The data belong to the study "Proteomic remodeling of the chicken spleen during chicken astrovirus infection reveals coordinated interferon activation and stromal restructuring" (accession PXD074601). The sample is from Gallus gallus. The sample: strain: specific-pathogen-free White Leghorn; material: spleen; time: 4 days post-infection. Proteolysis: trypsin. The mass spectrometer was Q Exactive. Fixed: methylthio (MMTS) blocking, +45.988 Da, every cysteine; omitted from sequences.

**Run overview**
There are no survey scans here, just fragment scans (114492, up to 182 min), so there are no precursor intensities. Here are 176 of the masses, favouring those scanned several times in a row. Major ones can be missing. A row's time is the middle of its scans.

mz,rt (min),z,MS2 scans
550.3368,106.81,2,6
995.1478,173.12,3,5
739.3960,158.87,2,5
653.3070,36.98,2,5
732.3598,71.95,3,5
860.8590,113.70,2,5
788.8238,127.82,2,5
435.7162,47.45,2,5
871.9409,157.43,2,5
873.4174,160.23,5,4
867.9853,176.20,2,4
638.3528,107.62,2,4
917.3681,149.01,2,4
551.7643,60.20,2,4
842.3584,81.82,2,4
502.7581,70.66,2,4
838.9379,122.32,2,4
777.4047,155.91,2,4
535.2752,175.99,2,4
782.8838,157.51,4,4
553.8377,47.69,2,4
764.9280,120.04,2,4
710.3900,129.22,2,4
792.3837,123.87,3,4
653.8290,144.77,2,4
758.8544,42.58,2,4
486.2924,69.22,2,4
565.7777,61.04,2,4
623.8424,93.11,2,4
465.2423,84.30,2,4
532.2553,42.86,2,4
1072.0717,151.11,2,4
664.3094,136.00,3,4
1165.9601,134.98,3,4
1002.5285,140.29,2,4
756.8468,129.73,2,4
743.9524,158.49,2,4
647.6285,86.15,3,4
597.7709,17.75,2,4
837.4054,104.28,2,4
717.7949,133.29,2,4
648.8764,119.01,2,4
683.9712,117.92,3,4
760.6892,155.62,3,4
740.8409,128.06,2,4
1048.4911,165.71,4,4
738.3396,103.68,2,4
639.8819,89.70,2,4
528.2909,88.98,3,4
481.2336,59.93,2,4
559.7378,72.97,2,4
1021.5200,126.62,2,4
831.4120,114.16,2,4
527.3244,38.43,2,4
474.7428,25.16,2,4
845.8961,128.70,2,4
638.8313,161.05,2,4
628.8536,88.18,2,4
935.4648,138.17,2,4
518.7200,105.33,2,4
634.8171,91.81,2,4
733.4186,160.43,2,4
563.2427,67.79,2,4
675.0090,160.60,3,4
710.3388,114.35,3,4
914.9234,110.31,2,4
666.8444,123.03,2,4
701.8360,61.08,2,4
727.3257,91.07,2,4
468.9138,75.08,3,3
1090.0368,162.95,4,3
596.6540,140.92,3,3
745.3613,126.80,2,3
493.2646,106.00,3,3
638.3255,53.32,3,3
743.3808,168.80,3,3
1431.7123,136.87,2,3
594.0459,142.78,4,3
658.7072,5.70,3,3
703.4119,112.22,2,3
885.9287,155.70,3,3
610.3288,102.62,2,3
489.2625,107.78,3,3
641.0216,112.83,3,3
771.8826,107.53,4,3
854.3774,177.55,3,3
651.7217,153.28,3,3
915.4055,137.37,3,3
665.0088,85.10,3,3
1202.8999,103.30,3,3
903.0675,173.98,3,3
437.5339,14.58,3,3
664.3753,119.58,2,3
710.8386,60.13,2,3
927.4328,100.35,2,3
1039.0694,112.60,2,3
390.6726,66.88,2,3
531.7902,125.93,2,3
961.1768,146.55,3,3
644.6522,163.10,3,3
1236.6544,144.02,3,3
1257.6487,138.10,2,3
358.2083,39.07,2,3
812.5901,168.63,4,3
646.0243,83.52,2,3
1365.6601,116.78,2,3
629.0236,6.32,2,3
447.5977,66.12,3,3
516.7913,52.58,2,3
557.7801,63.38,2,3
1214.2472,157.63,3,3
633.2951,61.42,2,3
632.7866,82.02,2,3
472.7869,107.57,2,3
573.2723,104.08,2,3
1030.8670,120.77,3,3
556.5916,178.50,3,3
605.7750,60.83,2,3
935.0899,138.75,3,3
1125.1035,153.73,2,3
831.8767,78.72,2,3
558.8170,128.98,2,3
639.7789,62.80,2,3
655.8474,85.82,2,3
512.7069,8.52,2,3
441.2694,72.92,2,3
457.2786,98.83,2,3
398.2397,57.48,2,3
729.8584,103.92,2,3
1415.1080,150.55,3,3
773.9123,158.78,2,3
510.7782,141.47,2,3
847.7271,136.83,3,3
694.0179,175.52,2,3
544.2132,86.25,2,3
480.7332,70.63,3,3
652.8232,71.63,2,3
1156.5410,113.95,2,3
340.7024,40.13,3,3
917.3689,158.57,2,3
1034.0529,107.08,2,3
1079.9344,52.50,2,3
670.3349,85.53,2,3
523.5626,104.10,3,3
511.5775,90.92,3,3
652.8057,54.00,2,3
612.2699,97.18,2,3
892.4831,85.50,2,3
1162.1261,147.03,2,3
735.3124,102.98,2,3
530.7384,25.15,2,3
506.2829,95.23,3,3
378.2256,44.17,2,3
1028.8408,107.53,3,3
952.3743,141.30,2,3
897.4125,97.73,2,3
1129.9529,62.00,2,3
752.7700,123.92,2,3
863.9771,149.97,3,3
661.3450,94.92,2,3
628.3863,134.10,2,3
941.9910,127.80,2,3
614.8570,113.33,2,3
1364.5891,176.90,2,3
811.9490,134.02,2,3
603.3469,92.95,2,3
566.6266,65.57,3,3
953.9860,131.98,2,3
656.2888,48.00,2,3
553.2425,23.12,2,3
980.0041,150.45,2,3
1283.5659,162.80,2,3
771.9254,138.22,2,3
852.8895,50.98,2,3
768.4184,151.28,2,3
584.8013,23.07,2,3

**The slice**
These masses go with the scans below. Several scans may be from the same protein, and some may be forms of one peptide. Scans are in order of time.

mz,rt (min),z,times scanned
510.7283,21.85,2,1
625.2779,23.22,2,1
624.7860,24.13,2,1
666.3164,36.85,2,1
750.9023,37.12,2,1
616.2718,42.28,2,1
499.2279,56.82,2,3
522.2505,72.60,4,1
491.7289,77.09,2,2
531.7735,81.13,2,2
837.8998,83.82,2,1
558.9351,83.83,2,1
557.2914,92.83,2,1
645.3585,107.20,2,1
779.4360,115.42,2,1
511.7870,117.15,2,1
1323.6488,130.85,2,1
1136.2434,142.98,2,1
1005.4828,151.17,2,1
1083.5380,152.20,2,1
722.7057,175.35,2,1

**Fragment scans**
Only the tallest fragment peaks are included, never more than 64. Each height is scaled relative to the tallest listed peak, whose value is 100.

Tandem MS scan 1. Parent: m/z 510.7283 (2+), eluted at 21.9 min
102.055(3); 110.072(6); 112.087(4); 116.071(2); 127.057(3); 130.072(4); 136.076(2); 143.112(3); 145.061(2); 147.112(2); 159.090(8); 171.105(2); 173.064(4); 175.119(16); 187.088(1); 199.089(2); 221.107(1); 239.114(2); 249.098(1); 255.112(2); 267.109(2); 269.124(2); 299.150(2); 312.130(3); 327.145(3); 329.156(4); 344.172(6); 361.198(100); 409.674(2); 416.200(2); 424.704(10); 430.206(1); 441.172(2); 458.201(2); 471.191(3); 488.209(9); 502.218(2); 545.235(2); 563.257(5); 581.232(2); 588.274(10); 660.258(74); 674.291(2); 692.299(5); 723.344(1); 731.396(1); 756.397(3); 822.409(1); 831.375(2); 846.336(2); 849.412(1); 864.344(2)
ID: GDRESDWR
Confidence: 99%
Peak annotations: 102.055 -> imm(E), 112.087 -> imm(R-NH3), 145.061 -> a2, 159.090 -> imm(W), 175.119 -> y1, 312.130 -> b3-NH3, 329.156 -> b3, 344.172 -> y2-NH3, 361.198 -> y2, 424.704 -> y6 2+, 430.206 -> a4, 441.172 -> b4-NH3, 458.201 -> b4, 488.209 -> int(DRES), 502.218 -> precursor-NH3 2+, 545.235 -> b5, 563.257 -> y4, 660.258 -> b6, 674.291 -> y5-H2O, 692.299 -> y5, 831.375 -> y6-NH3, 846.336 -> b7

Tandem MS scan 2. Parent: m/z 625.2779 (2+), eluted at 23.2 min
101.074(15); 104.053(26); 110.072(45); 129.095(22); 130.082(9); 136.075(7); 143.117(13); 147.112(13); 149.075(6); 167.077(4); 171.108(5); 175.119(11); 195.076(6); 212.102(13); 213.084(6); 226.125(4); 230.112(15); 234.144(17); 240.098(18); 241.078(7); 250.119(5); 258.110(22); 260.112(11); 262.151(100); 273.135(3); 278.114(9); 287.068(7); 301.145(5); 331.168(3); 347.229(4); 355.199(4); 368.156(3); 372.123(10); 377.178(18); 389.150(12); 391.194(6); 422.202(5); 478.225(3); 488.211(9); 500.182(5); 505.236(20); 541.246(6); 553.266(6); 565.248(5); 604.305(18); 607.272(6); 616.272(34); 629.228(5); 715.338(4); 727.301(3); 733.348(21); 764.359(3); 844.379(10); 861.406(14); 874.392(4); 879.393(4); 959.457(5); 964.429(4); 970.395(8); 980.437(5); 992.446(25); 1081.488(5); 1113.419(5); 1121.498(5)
ID: QEMQEVQN(+0.98)SR
Confidence: 99%
Peak annotations: 104.053 -> imm(M), 175.119 -> y1, 230.112 -> a2, 240.098 -> b2-H2O, 258.110 -> b2, 262.151 -> y2, 372.123 -> b3-NH3, 377.178 -> y3, 389.150 -> b3, 422.202 -> y7-H2O 2+, 488.211 -> y4-NH3, 500.182 -> b4-NH3, 505.236 -> y4, 604.305 -> y5, 616.272 -> precursor-H2O 2+, 629.228 -> b5-NH3, 715.338 -> y6-H2O, 727.301 -> b6-H2O, 733.348 -> y6, 844.379 -> y7-NH3, 861.406 -> y7, 970.395 -> b8-H2O, 992.446 -> y8, 1121.498 -> y9

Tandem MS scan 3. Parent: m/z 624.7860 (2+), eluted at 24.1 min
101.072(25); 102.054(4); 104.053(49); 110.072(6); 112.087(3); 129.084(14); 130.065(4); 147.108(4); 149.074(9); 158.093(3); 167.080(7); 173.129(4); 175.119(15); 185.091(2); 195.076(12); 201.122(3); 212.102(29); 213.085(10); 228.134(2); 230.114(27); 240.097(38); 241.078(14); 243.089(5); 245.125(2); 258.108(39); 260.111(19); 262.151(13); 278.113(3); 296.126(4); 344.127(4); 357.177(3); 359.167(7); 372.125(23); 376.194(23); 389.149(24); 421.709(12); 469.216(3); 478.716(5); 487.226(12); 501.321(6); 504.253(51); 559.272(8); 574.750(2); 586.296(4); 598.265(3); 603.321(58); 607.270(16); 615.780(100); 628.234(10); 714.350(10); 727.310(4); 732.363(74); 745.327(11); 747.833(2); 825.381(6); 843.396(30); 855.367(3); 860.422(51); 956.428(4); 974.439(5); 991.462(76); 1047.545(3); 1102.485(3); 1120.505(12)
Relative to scan 2, the neutral mass is about 0.98 Da lighter. Shared peaks include scan 2's b2, b3, y1 and y2. Moved by the same mass: scan 2's y3 to 376.194, y4 to 504.253, y5 to 603.321, y6 to 732.363, y7 to 860.422.
ID: QEMQEVQNSR
Confidence: 99%
Peak annotations: 101.072 -> a1, 102.054 -> imm(E), 104.053 -> imm(M), 112.087 -> imm(R-NH3), 158.093 -> y1-NH3, 175.119 -> y1, 228.134 -> int(VQ), 230.114 -> a2, 240.097 -> b2-H2O, 245.125 -> y2-NH3, 258.108 -> b2, 262.151 -> y2, 357.177 -> int(QEV), 359.167 -> y3-NH3, 372.125 -> b3-NH3, 376.194 -> y3, 389.149 -> b3, 421.709 -> y7-H2O 2+, 487.226 -> y4-NH3, 504.253 -> y4, 586.296 -> y5-NH3, 603.321 -> y5, 615.780 -> precursor-H2O 2+, 628.234 -> b5-H2O, 714.350 -> y6-H2O, 727.310 -> b6-H2O, 732.363 -> y6, 843.396 -> y7-NH3, 855.367 -> b7-H2O, 860.422 -> y7, 974.439 -> y8-NH3, 991.462 -> y8, 1102.485 -> y9-H2O, 1120.505 -> y9

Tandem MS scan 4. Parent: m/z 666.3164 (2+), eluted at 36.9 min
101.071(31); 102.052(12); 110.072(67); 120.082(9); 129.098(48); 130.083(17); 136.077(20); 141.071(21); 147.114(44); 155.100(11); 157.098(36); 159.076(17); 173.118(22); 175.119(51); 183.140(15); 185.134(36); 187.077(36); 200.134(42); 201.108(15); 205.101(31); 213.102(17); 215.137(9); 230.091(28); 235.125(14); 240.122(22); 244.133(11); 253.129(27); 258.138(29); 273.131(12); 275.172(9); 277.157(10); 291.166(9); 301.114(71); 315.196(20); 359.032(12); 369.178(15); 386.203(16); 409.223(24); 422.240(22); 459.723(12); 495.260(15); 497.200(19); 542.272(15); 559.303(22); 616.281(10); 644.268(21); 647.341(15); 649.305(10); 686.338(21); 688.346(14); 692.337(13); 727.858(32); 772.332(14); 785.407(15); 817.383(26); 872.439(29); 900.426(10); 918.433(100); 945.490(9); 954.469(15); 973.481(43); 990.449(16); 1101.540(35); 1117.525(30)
ID: ADNITEEHFQK
Confidence: 99%
Peak annotations: 101.071 -> imm(Q), 110.072 -> imm(H), 120.082 -> imm(F), 147.114 -> y1, 159.076 -> a2, 275.172 -> y2, 301.114 -> b3, 422.240 -> y3, 459.723 -> y7 2+, 497.200 -> int(TEEH), 542.272 -> y4-NH3, 559.303 -> y4, 688.346 -> y5, 817.383 -> y6, 900.426 -> y7-H2O, 918.433 -> y7

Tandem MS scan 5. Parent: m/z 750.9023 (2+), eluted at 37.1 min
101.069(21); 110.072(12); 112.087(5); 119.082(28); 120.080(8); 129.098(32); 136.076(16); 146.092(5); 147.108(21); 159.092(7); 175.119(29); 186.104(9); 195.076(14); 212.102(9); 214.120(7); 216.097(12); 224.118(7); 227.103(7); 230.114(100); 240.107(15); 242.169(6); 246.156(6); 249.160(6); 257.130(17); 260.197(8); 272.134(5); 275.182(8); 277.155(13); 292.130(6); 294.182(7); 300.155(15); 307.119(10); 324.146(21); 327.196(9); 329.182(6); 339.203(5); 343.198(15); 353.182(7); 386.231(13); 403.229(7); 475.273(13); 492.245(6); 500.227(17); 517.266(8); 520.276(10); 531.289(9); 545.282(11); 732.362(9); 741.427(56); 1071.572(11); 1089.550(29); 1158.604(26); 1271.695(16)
ID: TQISTTQPIQQQK
Confidence: 99%
Peak annotations: 212.102 -> b2-H2O, 230.114 -> b2, 329.182 -> int(QIS), 339.203 -> int(QPI), 343.198 -> b3, 403.229 -> y3, 531.289 -> y4, 741.427 -> y6, 1071.572 -> y9, 1158.604 -> y10, 1271.695 -> y11

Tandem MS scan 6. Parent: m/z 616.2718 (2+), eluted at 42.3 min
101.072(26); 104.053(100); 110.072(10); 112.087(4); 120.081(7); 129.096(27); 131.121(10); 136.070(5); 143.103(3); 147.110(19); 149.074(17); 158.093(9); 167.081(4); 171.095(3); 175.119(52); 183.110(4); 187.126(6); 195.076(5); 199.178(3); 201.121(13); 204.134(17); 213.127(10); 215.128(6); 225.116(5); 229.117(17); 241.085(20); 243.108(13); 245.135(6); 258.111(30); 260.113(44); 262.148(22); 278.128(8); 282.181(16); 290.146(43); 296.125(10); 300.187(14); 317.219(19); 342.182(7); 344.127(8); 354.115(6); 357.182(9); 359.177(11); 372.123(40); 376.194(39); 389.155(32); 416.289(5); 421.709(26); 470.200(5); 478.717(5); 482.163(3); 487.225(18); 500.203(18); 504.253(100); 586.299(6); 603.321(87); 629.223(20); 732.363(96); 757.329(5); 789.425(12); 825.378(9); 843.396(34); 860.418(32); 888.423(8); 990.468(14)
Relative to scan 3, this peptide measures about 17.03 Da lighter. The peaks in common include that scan's y1, y2, y3, y4, y5, y6 and y7. Moved by the same mass: scan 3's b2 to 241.085, b3 to 372.123.
ID: (-17.03)-QEMQEVQNSR
Confidence: 99%
Peak annotations: 101.072 -> imm(Q), 104.053 -> imm(M), 112.087 -> imm(R-NH3), 158.093 -> y1-NH3, 175.119 -> y1, 201.121 -> int(EV-CO), 229.117 -> int(EV), 241.085 -> b2, 243.108 -> int(QN), 262.148 -> y2, 344.127 -> a3, 354.115 -> b3-H2O, 372.123 -> b3, 376.194 -> y3, 421.709 -> y7-H2O 2+, 487.225 -> y4-NH3, 504.253 -> y4, 586.299 -> y5-NH3, 603.321 -> y5, 629.223 -> b5, 732.363 -> y6, 843.396 -> y7-NH3, 860.418 -> y7

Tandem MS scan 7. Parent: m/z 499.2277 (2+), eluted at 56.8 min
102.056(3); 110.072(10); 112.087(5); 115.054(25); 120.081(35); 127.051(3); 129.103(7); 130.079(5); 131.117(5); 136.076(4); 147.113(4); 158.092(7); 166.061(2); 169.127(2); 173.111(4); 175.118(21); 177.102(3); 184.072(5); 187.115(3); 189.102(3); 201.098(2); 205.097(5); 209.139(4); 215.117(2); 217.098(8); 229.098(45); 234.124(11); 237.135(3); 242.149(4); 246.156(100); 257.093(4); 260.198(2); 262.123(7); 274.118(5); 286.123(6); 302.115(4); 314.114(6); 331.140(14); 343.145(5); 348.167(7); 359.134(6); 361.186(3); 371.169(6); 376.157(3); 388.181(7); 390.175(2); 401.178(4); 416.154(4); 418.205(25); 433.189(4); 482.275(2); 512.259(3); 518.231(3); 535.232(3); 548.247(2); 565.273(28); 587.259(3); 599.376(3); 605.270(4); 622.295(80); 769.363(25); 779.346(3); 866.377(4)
ID: GGNFGFGDAR
Confidence: 99%
Peak annotations: 112.087 -> imm(R-NH3), 120.081 -> imm(F), 158.092 -> y1-NH3, 175.118 -> y1, 177.102 -> int(FG-CO), 201.098 -> a3, 205.097 -> int(FG), 246.156 -> y2, 348.167 -> a4, 359.134 -> b4-NH3, 361.186 -> y3, 376.157 -> b4, 401.178 -> y4-NH3, 416.154 -> b5-NH3, 418.205 -> y4, 548.247 -> y5-NH3, 565.273 -> y5, 605.270 -> y6-NH3, 622.295 -> y6, 769.363 -> y7, 866.377 -> y8-NH3

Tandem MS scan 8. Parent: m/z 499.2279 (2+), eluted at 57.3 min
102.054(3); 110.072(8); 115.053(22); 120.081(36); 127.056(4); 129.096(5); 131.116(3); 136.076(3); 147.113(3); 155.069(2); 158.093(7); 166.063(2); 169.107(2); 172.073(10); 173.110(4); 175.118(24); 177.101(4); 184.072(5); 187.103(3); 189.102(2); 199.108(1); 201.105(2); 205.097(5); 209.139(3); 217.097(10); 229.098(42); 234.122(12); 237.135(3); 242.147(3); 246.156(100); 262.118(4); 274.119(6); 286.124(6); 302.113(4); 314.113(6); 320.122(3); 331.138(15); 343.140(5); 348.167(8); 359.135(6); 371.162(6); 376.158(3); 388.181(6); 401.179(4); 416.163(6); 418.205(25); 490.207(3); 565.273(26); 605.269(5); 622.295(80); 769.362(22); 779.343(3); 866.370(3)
Same precursor as scan 7. The peaks in common include scan 7's b4, y1, y2, y4, y5, y6 and y7.
ID: GGNFGFGDAR
Confidence: 99%
Peak annotations: 120.081 -> imm(F), 158.093 -> y1-NH3, 172.073 -> int(GN), 175.118 -> y1, 177.101 -> int(FG-CO), 205.097 -> int(FG), 234.122 -> int(NF-CO), 246.156 -> y2, 262.118 -> int(NF), 320.122 -> int(FGD), 348.167 -> a4, 359.135 -> b4-NH3, 376.158 -> b4, 401.179 -> y4-NH3, 418.205 -> y4, 565.273 -> y5, 605.269 -> y6-NH3, 622.295 -> y6, 769.362 -> y7

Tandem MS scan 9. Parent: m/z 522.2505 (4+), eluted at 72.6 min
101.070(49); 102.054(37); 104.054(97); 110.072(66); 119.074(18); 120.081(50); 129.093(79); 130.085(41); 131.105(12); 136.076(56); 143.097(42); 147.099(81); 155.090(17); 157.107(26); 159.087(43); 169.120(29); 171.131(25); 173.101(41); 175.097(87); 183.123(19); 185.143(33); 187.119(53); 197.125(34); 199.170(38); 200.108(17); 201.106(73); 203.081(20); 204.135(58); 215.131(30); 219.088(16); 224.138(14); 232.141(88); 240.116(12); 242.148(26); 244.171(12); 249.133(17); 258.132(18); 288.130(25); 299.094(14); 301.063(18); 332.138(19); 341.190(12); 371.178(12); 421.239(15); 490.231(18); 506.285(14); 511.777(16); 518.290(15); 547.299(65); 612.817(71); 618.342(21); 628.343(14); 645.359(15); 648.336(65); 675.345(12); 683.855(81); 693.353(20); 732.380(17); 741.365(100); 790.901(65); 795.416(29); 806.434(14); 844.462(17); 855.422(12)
ID: SSMAEVDAAMAARPHTIDGR
Confidence: 99%
Peak annotations: 102.054 -> imm(E), 104.054 -> imm(M), 110.072 -> imm(H), 157.107 -> y1-H2O, 232.141 -> y2, 511.777 -> y9 2+, 547.299 -> y10 2+, 612.817 -> y11 2+, 648.336 -> y12 2+, 675.345 -> y13-NH3 2+, 683.855 -> y13 2+, 741.365 -> y14 2+, 790.901 -> y15 2+, 795.416 -> y7, 855.422 -> y16 2+

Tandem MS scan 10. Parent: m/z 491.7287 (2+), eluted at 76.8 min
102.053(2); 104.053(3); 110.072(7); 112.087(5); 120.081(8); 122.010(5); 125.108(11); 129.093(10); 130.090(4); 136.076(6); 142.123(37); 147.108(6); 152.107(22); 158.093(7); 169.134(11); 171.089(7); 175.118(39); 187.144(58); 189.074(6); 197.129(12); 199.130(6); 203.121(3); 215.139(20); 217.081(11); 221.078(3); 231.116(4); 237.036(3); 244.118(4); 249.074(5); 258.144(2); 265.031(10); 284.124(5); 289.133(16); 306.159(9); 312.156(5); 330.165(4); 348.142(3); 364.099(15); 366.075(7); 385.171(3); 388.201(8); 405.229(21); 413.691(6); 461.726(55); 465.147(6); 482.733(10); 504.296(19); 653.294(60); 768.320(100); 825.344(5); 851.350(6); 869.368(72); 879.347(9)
ID: LTDCVVMR
Confidence: 99%
Peak annotations: 104.053 -> imm(M), 112.087 -> imm(R-NH3), 158.093 -> y1-NH3, 175.118 -> y1, 187.144 -> a2, 197.129 -> b2-H2O, 203.121 -> int(VM-CO), 215.139 -> b2, 217.081 -> int(TD), 221.078 -> int(CV-CO), 231.116 -> int(VM), 237.036 -> int(DC-CO), 249.074 -> int(CV), 265.031 -> int(DC), 289.133 -> y2-NH3, 306.159 -> y2, 312.156 -> b3-H2O, 330.165 -> b3, 348.142 -> int(CVV), 364.099 -> int(DCV), 388.201 -> y3-NH3, 405.229 -> y3, 465.147 -> int(TDCV), 504.296 -> y4, 653.294 -> y5, 768.320 -> y6, 851.350 -> y7-H2O, 869.368 -> y7

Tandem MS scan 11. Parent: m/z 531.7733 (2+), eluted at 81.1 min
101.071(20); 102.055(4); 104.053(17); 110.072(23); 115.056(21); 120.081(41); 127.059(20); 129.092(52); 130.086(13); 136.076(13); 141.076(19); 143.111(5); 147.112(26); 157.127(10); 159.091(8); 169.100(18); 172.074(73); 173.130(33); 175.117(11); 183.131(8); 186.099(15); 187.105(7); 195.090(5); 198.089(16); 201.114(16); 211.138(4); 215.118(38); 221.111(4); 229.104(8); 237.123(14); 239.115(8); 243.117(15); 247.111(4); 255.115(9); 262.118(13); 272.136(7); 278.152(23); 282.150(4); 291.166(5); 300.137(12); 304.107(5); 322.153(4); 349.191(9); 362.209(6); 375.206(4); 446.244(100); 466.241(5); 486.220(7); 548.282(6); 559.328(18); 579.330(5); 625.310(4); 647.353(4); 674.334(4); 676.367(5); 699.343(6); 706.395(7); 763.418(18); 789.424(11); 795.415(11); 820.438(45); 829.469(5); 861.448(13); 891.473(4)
ID: GGGAGGFLPAMK
Confidence: 99%
Peak annotations: 104.053 -> imm(M), 120.081 -> imm(F), 130.086 -> y1-NH3, 147.112 -> y1, 172.074 -> b3, 262.118 -> int(GGF), 278.152 -> y2, 300.137 -> int(PAM), 349.191 -> y3, 375.206 -> int(GGFL), 446.244 -> y4, 466.241 -> y10-NH3 2+, 559.328 -> y5, 706.395 -> y6, 763.418 -> y7, 820.438 -> y8, 891.473 -> y9

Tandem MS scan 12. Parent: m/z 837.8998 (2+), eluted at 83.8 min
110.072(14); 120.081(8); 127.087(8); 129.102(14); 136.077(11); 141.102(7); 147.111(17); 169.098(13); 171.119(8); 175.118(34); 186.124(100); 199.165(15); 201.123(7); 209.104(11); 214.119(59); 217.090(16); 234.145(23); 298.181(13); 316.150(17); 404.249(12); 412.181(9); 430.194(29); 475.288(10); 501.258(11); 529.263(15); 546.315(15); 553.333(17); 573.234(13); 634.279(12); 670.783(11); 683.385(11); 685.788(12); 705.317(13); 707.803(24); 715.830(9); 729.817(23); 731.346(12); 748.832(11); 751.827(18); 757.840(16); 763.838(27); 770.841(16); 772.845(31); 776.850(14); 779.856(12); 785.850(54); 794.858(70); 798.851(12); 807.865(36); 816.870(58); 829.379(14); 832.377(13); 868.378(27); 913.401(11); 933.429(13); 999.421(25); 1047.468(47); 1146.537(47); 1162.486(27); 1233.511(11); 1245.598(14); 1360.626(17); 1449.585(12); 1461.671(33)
ID: NVTDVVNTCHAAGISK
Confidence: 99%
Peak annotations: 110.072 -> imm(H), 129.102 -> y1-H2O, 147.111 -> y1, 186.124 -> a2, 214.119 -> b2, 234.145 -> y2, 316.150 -> int(VTD), 404.249 -> y4, 412.181 -> b4-H2O, 430.194 -> b4, 475.288 -> y5, 529.263 -> b5, 546.315 -> y6, 683.385 -> y7, 731.346 -> y14 2+, 829.379 -> precursor-NH3 2+, 832.377 -> y8, 933.429 -> y9, 1047.468 -> y10, 1146.537 -> y11, 1245.598 -> y12, 1360.626 -> y13, 1461.671 -> y14

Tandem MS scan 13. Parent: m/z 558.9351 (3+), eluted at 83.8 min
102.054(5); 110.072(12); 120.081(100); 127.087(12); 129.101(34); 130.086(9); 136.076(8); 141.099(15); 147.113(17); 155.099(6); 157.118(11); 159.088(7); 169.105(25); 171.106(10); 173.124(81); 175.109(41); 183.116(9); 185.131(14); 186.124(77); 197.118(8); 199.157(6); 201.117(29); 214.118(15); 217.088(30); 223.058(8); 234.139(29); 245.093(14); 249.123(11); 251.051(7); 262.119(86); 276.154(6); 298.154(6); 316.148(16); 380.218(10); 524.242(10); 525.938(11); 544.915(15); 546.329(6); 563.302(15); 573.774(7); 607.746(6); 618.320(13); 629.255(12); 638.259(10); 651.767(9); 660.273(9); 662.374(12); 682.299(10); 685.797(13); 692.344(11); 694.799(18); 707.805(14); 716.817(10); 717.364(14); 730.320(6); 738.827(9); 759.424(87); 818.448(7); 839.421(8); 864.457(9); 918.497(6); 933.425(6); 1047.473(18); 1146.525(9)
Same neutral mass as scan 12, in a different charge state and at about the same time. Recurring here: that scan's b2, y1, y9, y10 and y11.
ID: NVTDVVNTCHAAGISK
Confidence: 90%
Peak annotations: 110.072 -> imm(H), 130.086 -> y1-NH3, 147.113 -> y1, 186.124 -> a2, 214.118 -> b2, 524.242 -> y10 2+, 546.329 -> y6, 573.774 -> y11 2+, 933.425 -> y9, 1047.473 -> y10, 1146.525 -> y11

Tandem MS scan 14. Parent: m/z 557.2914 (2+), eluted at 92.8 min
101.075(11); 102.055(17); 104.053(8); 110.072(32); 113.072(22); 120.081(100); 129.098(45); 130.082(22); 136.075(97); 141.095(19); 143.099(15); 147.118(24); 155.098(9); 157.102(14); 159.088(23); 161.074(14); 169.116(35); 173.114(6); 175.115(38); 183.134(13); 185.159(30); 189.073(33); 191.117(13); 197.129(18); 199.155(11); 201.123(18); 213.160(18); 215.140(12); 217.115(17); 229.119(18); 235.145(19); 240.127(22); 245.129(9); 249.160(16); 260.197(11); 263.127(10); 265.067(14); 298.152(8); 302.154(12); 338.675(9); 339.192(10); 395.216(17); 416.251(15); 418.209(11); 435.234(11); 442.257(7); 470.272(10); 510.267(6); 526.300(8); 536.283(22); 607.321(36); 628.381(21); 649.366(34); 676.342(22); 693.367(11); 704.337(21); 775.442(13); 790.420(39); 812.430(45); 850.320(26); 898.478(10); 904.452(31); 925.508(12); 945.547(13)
ID: GMLYLTPYR
Confidence: 99%
Peak annotations: 104.053 -> imm(M), 136.075 -> imm(Y), 161.074 -> a2, 175.115 -> y1, 302.154 -> b3, 418.209 -> y3-NH3, 435.234 -> y3, 536.283 -> y4, 649.366 -> y5, 812.430 -> y6, 925.508 -> y7

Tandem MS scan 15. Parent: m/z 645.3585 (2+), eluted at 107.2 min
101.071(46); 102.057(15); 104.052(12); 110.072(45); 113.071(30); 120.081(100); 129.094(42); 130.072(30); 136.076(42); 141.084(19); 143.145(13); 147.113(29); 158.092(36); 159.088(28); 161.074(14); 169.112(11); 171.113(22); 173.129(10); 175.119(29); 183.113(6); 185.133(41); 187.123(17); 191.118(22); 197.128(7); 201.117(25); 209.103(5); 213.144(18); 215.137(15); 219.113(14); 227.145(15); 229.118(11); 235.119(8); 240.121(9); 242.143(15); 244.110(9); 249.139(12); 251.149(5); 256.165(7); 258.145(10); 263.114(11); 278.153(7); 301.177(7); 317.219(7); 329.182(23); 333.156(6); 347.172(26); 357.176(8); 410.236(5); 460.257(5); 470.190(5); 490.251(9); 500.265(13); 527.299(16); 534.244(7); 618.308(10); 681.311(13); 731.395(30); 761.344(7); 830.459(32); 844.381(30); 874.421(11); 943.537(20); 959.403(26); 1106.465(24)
ID: FAQIVLQDLDK
Confidence: 99%
Peak annotations: 101.071 -> imm(Q), 120.081 -> imm(F), 147.113 -> y1, 191.118 -> a2, 219.113 -> b2, 347.172 -> b3, 357.176 -> int(LQD), 460.257 -> b4, 490.251 -> y4, 527.299 -> y9-H2O 2+, 618.308 -> y5, 731.395 -> y6, 830.459 -> y7, 943.537 -> y8

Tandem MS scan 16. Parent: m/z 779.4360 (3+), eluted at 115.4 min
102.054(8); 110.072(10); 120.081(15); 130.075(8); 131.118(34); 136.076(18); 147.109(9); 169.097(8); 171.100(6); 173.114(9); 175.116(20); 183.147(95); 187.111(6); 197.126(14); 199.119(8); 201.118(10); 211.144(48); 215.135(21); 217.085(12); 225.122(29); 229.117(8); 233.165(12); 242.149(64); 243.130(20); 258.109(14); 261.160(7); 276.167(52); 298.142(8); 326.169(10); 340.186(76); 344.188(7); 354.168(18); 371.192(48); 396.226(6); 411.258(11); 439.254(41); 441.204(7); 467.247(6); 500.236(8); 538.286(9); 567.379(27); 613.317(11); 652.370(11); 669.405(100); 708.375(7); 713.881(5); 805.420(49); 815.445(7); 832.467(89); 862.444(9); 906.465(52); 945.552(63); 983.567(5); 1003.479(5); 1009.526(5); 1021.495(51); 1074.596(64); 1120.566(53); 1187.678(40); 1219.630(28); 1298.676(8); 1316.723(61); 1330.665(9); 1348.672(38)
ID: no peptide assigned
A peptide near this m/z would explain some peaks: LQELEIYPGIQVR (2+), giving 242.149 -> b2, 371.192 -> b3, 613.317 -> b5, 669.405 -> y6, 832.467 -> y7, 945.552 -> y8, 1074.596 -> y9, 1187.678 -> y10, 1316.723 -> y11

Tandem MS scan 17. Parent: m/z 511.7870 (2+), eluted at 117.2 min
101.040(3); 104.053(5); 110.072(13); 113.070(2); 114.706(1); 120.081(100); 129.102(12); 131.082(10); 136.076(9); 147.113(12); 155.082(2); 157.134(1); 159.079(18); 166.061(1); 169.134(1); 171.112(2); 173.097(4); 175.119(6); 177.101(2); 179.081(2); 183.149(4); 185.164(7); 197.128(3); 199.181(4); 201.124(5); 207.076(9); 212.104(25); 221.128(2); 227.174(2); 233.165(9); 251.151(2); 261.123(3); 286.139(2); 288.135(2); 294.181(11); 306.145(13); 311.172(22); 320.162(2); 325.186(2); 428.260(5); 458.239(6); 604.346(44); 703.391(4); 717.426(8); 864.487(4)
ID: TGFLPNVFK
Confidence: 99%
Peak annotations: 120.081 -> imm(F), 129.102 -> y1-H2O, 131.082 -> a2, 147.113 -> y1, 159.079 -> b2, 212.104 -> int(PN), 288.135 -> b3-H2O, 294.181 -> y2, 306.145 -> b3, 311.172 -> int(PNV), 325.186 -> int(LPN), 458.239 -> int(PNVF), 604.346 -> y5, 717.426 -> y6

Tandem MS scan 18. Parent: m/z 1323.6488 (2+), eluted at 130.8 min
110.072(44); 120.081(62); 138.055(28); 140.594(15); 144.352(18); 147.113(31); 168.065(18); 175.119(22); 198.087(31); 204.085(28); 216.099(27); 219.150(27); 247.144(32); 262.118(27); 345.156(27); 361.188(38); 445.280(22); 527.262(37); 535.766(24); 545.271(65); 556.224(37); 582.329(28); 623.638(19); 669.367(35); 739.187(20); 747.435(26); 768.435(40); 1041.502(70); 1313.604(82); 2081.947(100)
ID: VFNTTPDDLDMHVIYDVSHNIAK via the M+2 peak
Confidence: 90%
Peak annotations: 110.072 -> imm(H), 120.081 -> imm(F), 147.113 -> y1, 198.087 -> int(NT-H2O), 216.099 -> int(NT), 219.150 -> a2, 247.144 -> b2, 262.118 -> int(FN), 361.188 -> b3, 445.280 -> y4, 545.271 -> b5-H2O, 556.224 -> int(PDDLD), 669.367 -> y6, 768.435 -> y7, 1041.502 -> y18 2+

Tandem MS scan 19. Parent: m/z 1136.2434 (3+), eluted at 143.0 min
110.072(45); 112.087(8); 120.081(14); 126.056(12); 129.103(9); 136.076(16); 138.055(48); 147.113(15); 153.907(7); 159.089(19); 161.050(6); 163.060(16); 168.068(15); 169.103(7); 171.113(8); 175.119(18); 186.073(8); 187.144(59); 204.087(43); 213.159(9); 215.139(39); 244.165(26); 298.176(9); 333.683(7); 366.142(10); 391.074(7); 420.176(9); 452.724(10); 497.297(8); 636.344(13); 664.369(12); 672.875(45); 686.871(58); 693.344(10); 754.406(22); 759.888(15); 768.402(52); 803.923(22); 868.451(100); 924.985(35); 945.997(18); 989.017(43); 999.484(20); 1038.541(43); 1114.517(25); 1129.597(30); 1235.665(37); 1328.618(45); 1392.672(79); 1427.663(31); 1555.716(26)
ID: RGLPQLGTLGAGNHYAEIQVVDDIYNEYAAR via the M+3 peak
Confidence: 90%
Peak annotations: 110.072 -> imm(H), 112.087 -> imm(R-NH3), 136.076 -> imm(Y), 171.113 -> int(GL), 175.119 -> y1, 187.144 -> int(TL-CO), 215.139 -> int(TL), 497.297 -> b10 2+, 686.871 -> b14 2+, 759.888 -> b15-NH3 2+, 768.402 -> b15 2+, 803.923 -> b16 2+, 868.451 -> b17 2+, 924.985 -> b18 2+, 989.017 -> b19 2+, 999.484 -> y8, 1038.541 -> b20 2+, 1114.517 -> y9, 1235.665 -> b13, 1328.618 -> y11, 1427.663 -> y12, 1555.716 -> y13

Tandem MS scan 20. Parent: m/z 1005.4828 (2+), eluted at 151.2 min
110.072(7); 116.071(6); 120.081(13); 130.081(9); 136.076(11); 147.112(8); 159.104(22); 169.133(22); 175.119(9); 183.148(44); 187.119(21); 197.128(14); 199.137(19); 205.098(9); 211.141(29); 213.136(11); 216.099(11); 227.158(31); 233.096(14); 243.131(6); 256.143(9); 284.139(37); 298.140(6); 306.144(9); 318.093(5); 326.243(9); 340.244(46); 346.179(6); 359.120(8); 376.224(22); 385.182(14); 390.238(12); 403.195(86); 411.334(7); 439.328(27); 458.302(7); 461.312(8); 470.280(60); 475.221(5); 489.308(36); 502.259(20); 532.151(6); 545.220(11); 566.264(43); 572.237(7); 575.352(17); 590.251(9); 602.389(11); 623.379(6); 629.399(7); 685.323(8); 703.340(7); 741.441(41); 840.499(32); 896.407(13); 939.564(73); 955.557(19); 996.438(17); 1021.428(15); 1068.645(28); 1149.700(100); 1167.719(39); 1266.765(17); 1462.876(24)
ID: unidentified

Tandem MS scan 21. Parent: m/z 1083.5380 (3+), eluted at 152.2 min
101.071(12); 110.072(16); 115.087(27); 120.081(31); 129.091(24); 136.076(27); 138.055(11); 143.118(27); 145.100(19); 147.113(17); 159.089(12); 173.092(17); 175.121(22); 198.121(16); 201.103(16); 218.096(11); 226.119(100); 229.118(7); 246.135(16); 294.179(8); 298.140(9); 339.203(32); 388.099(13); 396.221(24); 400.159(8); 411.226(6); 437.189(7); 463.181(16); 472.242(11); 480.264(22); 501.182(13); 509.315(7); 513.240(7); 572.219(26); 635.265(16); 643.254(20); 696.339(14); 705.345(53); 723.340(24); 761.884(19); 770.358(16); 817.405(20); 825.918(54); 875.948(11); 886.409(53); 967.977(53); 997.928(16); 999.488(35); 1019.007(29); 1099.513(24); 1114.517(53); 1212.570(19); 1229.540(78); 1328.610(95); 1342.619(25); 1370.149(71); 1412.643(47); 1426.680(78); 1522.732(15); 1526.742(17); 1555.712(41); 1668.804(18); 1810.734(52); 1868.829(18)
ID: GLPQLGTLGAGNHYAEIQVVDDIYNEYAAR via the M+1 peak
Confidence: 90%
Peak annotations: 101.071 -> imm(Q), 110.072 -> imm(H), 136.076 -> imm(Y), 143.118 -> a2, 175.121 -> y1, 198.121 -> int(PQ-CO), 226.119 -> int(PQ), 229.118 -> int(DI), 339.203 -> int(LPQ), 396.221 -> b4, 480.264 -> y4, 509.315 -> b5, 705.345 -> y6-H2O, 723.340 -> y6, 825.918 -> y14-H2O 2+, 886.409 -> y7, 999.488 -> y8, 1114.517 -> y9, 1229.540 -> y10, 1328.610 -> y11, 1370.149 -> y25 2+, 1426.680 -> y26 2+, 1555.712 -> y13, 1668.804 -> y14

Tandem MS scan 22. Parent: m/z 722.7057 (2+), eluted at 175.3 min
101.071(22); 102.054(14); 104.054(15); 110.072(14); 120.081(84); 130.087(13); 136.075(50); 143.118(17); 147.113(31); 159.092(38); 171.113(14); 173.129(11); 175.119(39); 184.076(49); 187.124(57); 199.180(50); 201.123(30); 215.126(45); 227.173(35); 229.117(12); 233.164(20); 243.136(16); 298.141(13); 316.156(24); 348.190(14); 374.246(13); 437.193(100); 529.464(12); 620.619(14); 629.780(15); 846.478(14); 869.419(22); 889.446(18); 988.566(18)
ID: none found

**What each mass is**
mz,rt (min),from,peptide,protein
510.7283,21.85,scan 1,GDRESDWR,HNRNPA2B1
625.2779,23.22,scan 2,QEMQEVQN(+0.98)SR,HNRNPA2B1
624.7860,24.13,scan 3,QEMQEVQNSR,HNRNPA2B1
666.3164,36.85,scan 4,ADNITEEHFQK,Carboxymuconolactone decarboxylase-like domain-containing protein (A0A8V0X9L3)
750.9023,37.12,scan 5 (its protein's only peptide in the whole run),TQISTTQPIQQQK,UBAP2 (rests on one peptide)
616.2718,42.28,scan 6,(-17.03)-QEMQEVQNSR,HNRNPA2B1
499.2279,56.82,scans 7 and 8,GGNFGFGDAR,HNRNPA2B1
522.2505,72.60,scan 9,SSMAEVDAAMAARPHTIDGR,HNRNPA2B1
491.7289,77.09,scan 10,LTDCVVMR,HNRNPA2B1
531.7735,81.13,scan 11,GGGAGGFLPAMK,RTCB
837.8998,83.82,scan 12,NVTDVVNTCHAAGISK,RTCB
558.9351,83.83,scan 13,NVTDVVNTCHAAGISK,RTCB
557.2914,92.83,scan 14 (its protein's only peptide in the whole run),GMLYLTPYR,WBP2NL (rests on one peptide)
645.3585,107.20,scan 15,FAQIVLQDLDK,HSPA14
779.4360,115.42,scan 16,unknown,-
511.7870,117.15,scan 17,TGFLPNVFK,Carboxymuconolactone decarboxylase-like domain-containing protein (A0A8V0X9L3)
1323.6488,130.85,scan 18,VFNTTPDDLDMHVIYDVSHNIAK via the M+2 peak,RTCB
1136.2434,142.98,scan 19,RGLPQLGTLGAGNHYAEIQVVDDIYNEYAAR via the M+3 peak,RTCB
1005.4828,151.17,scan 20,unknown,-
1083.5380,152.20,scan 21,GLPQLGTLGAGNHYAEIQVVDDIYNEYAAR via the M+1 peak,RTCB
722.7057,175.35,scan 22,unknown,-

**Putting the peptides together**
- Scans 1, 2, 3, 6, 7, 8, 9 and 10: 5 peptides of Heterogeneous nuclear ribonucleoprotein A2/B1 (HNRNPA2B1, Q5ZME1). These scans cover residues 4-11, 43-50, 66-85, 187-196 and 200-209 of its 349 residues.
- Scans 4 and 17: 2 peptides of Carboxymuconolactone decarboxylase-like domain-containing protein (LOC768709, A0A8V0X9L3). These scans cover residues 72-80 and 203-213 of its 267 residues.
- Scans 11, 12, 13, 18, 19 and 21: 5 peptides of RNA-splicing ligase RtcB homolog (RTCB, F1NYI3). These scans cover residues 56-67, 214-244, 335-357 and 477-492 of its 505 residues.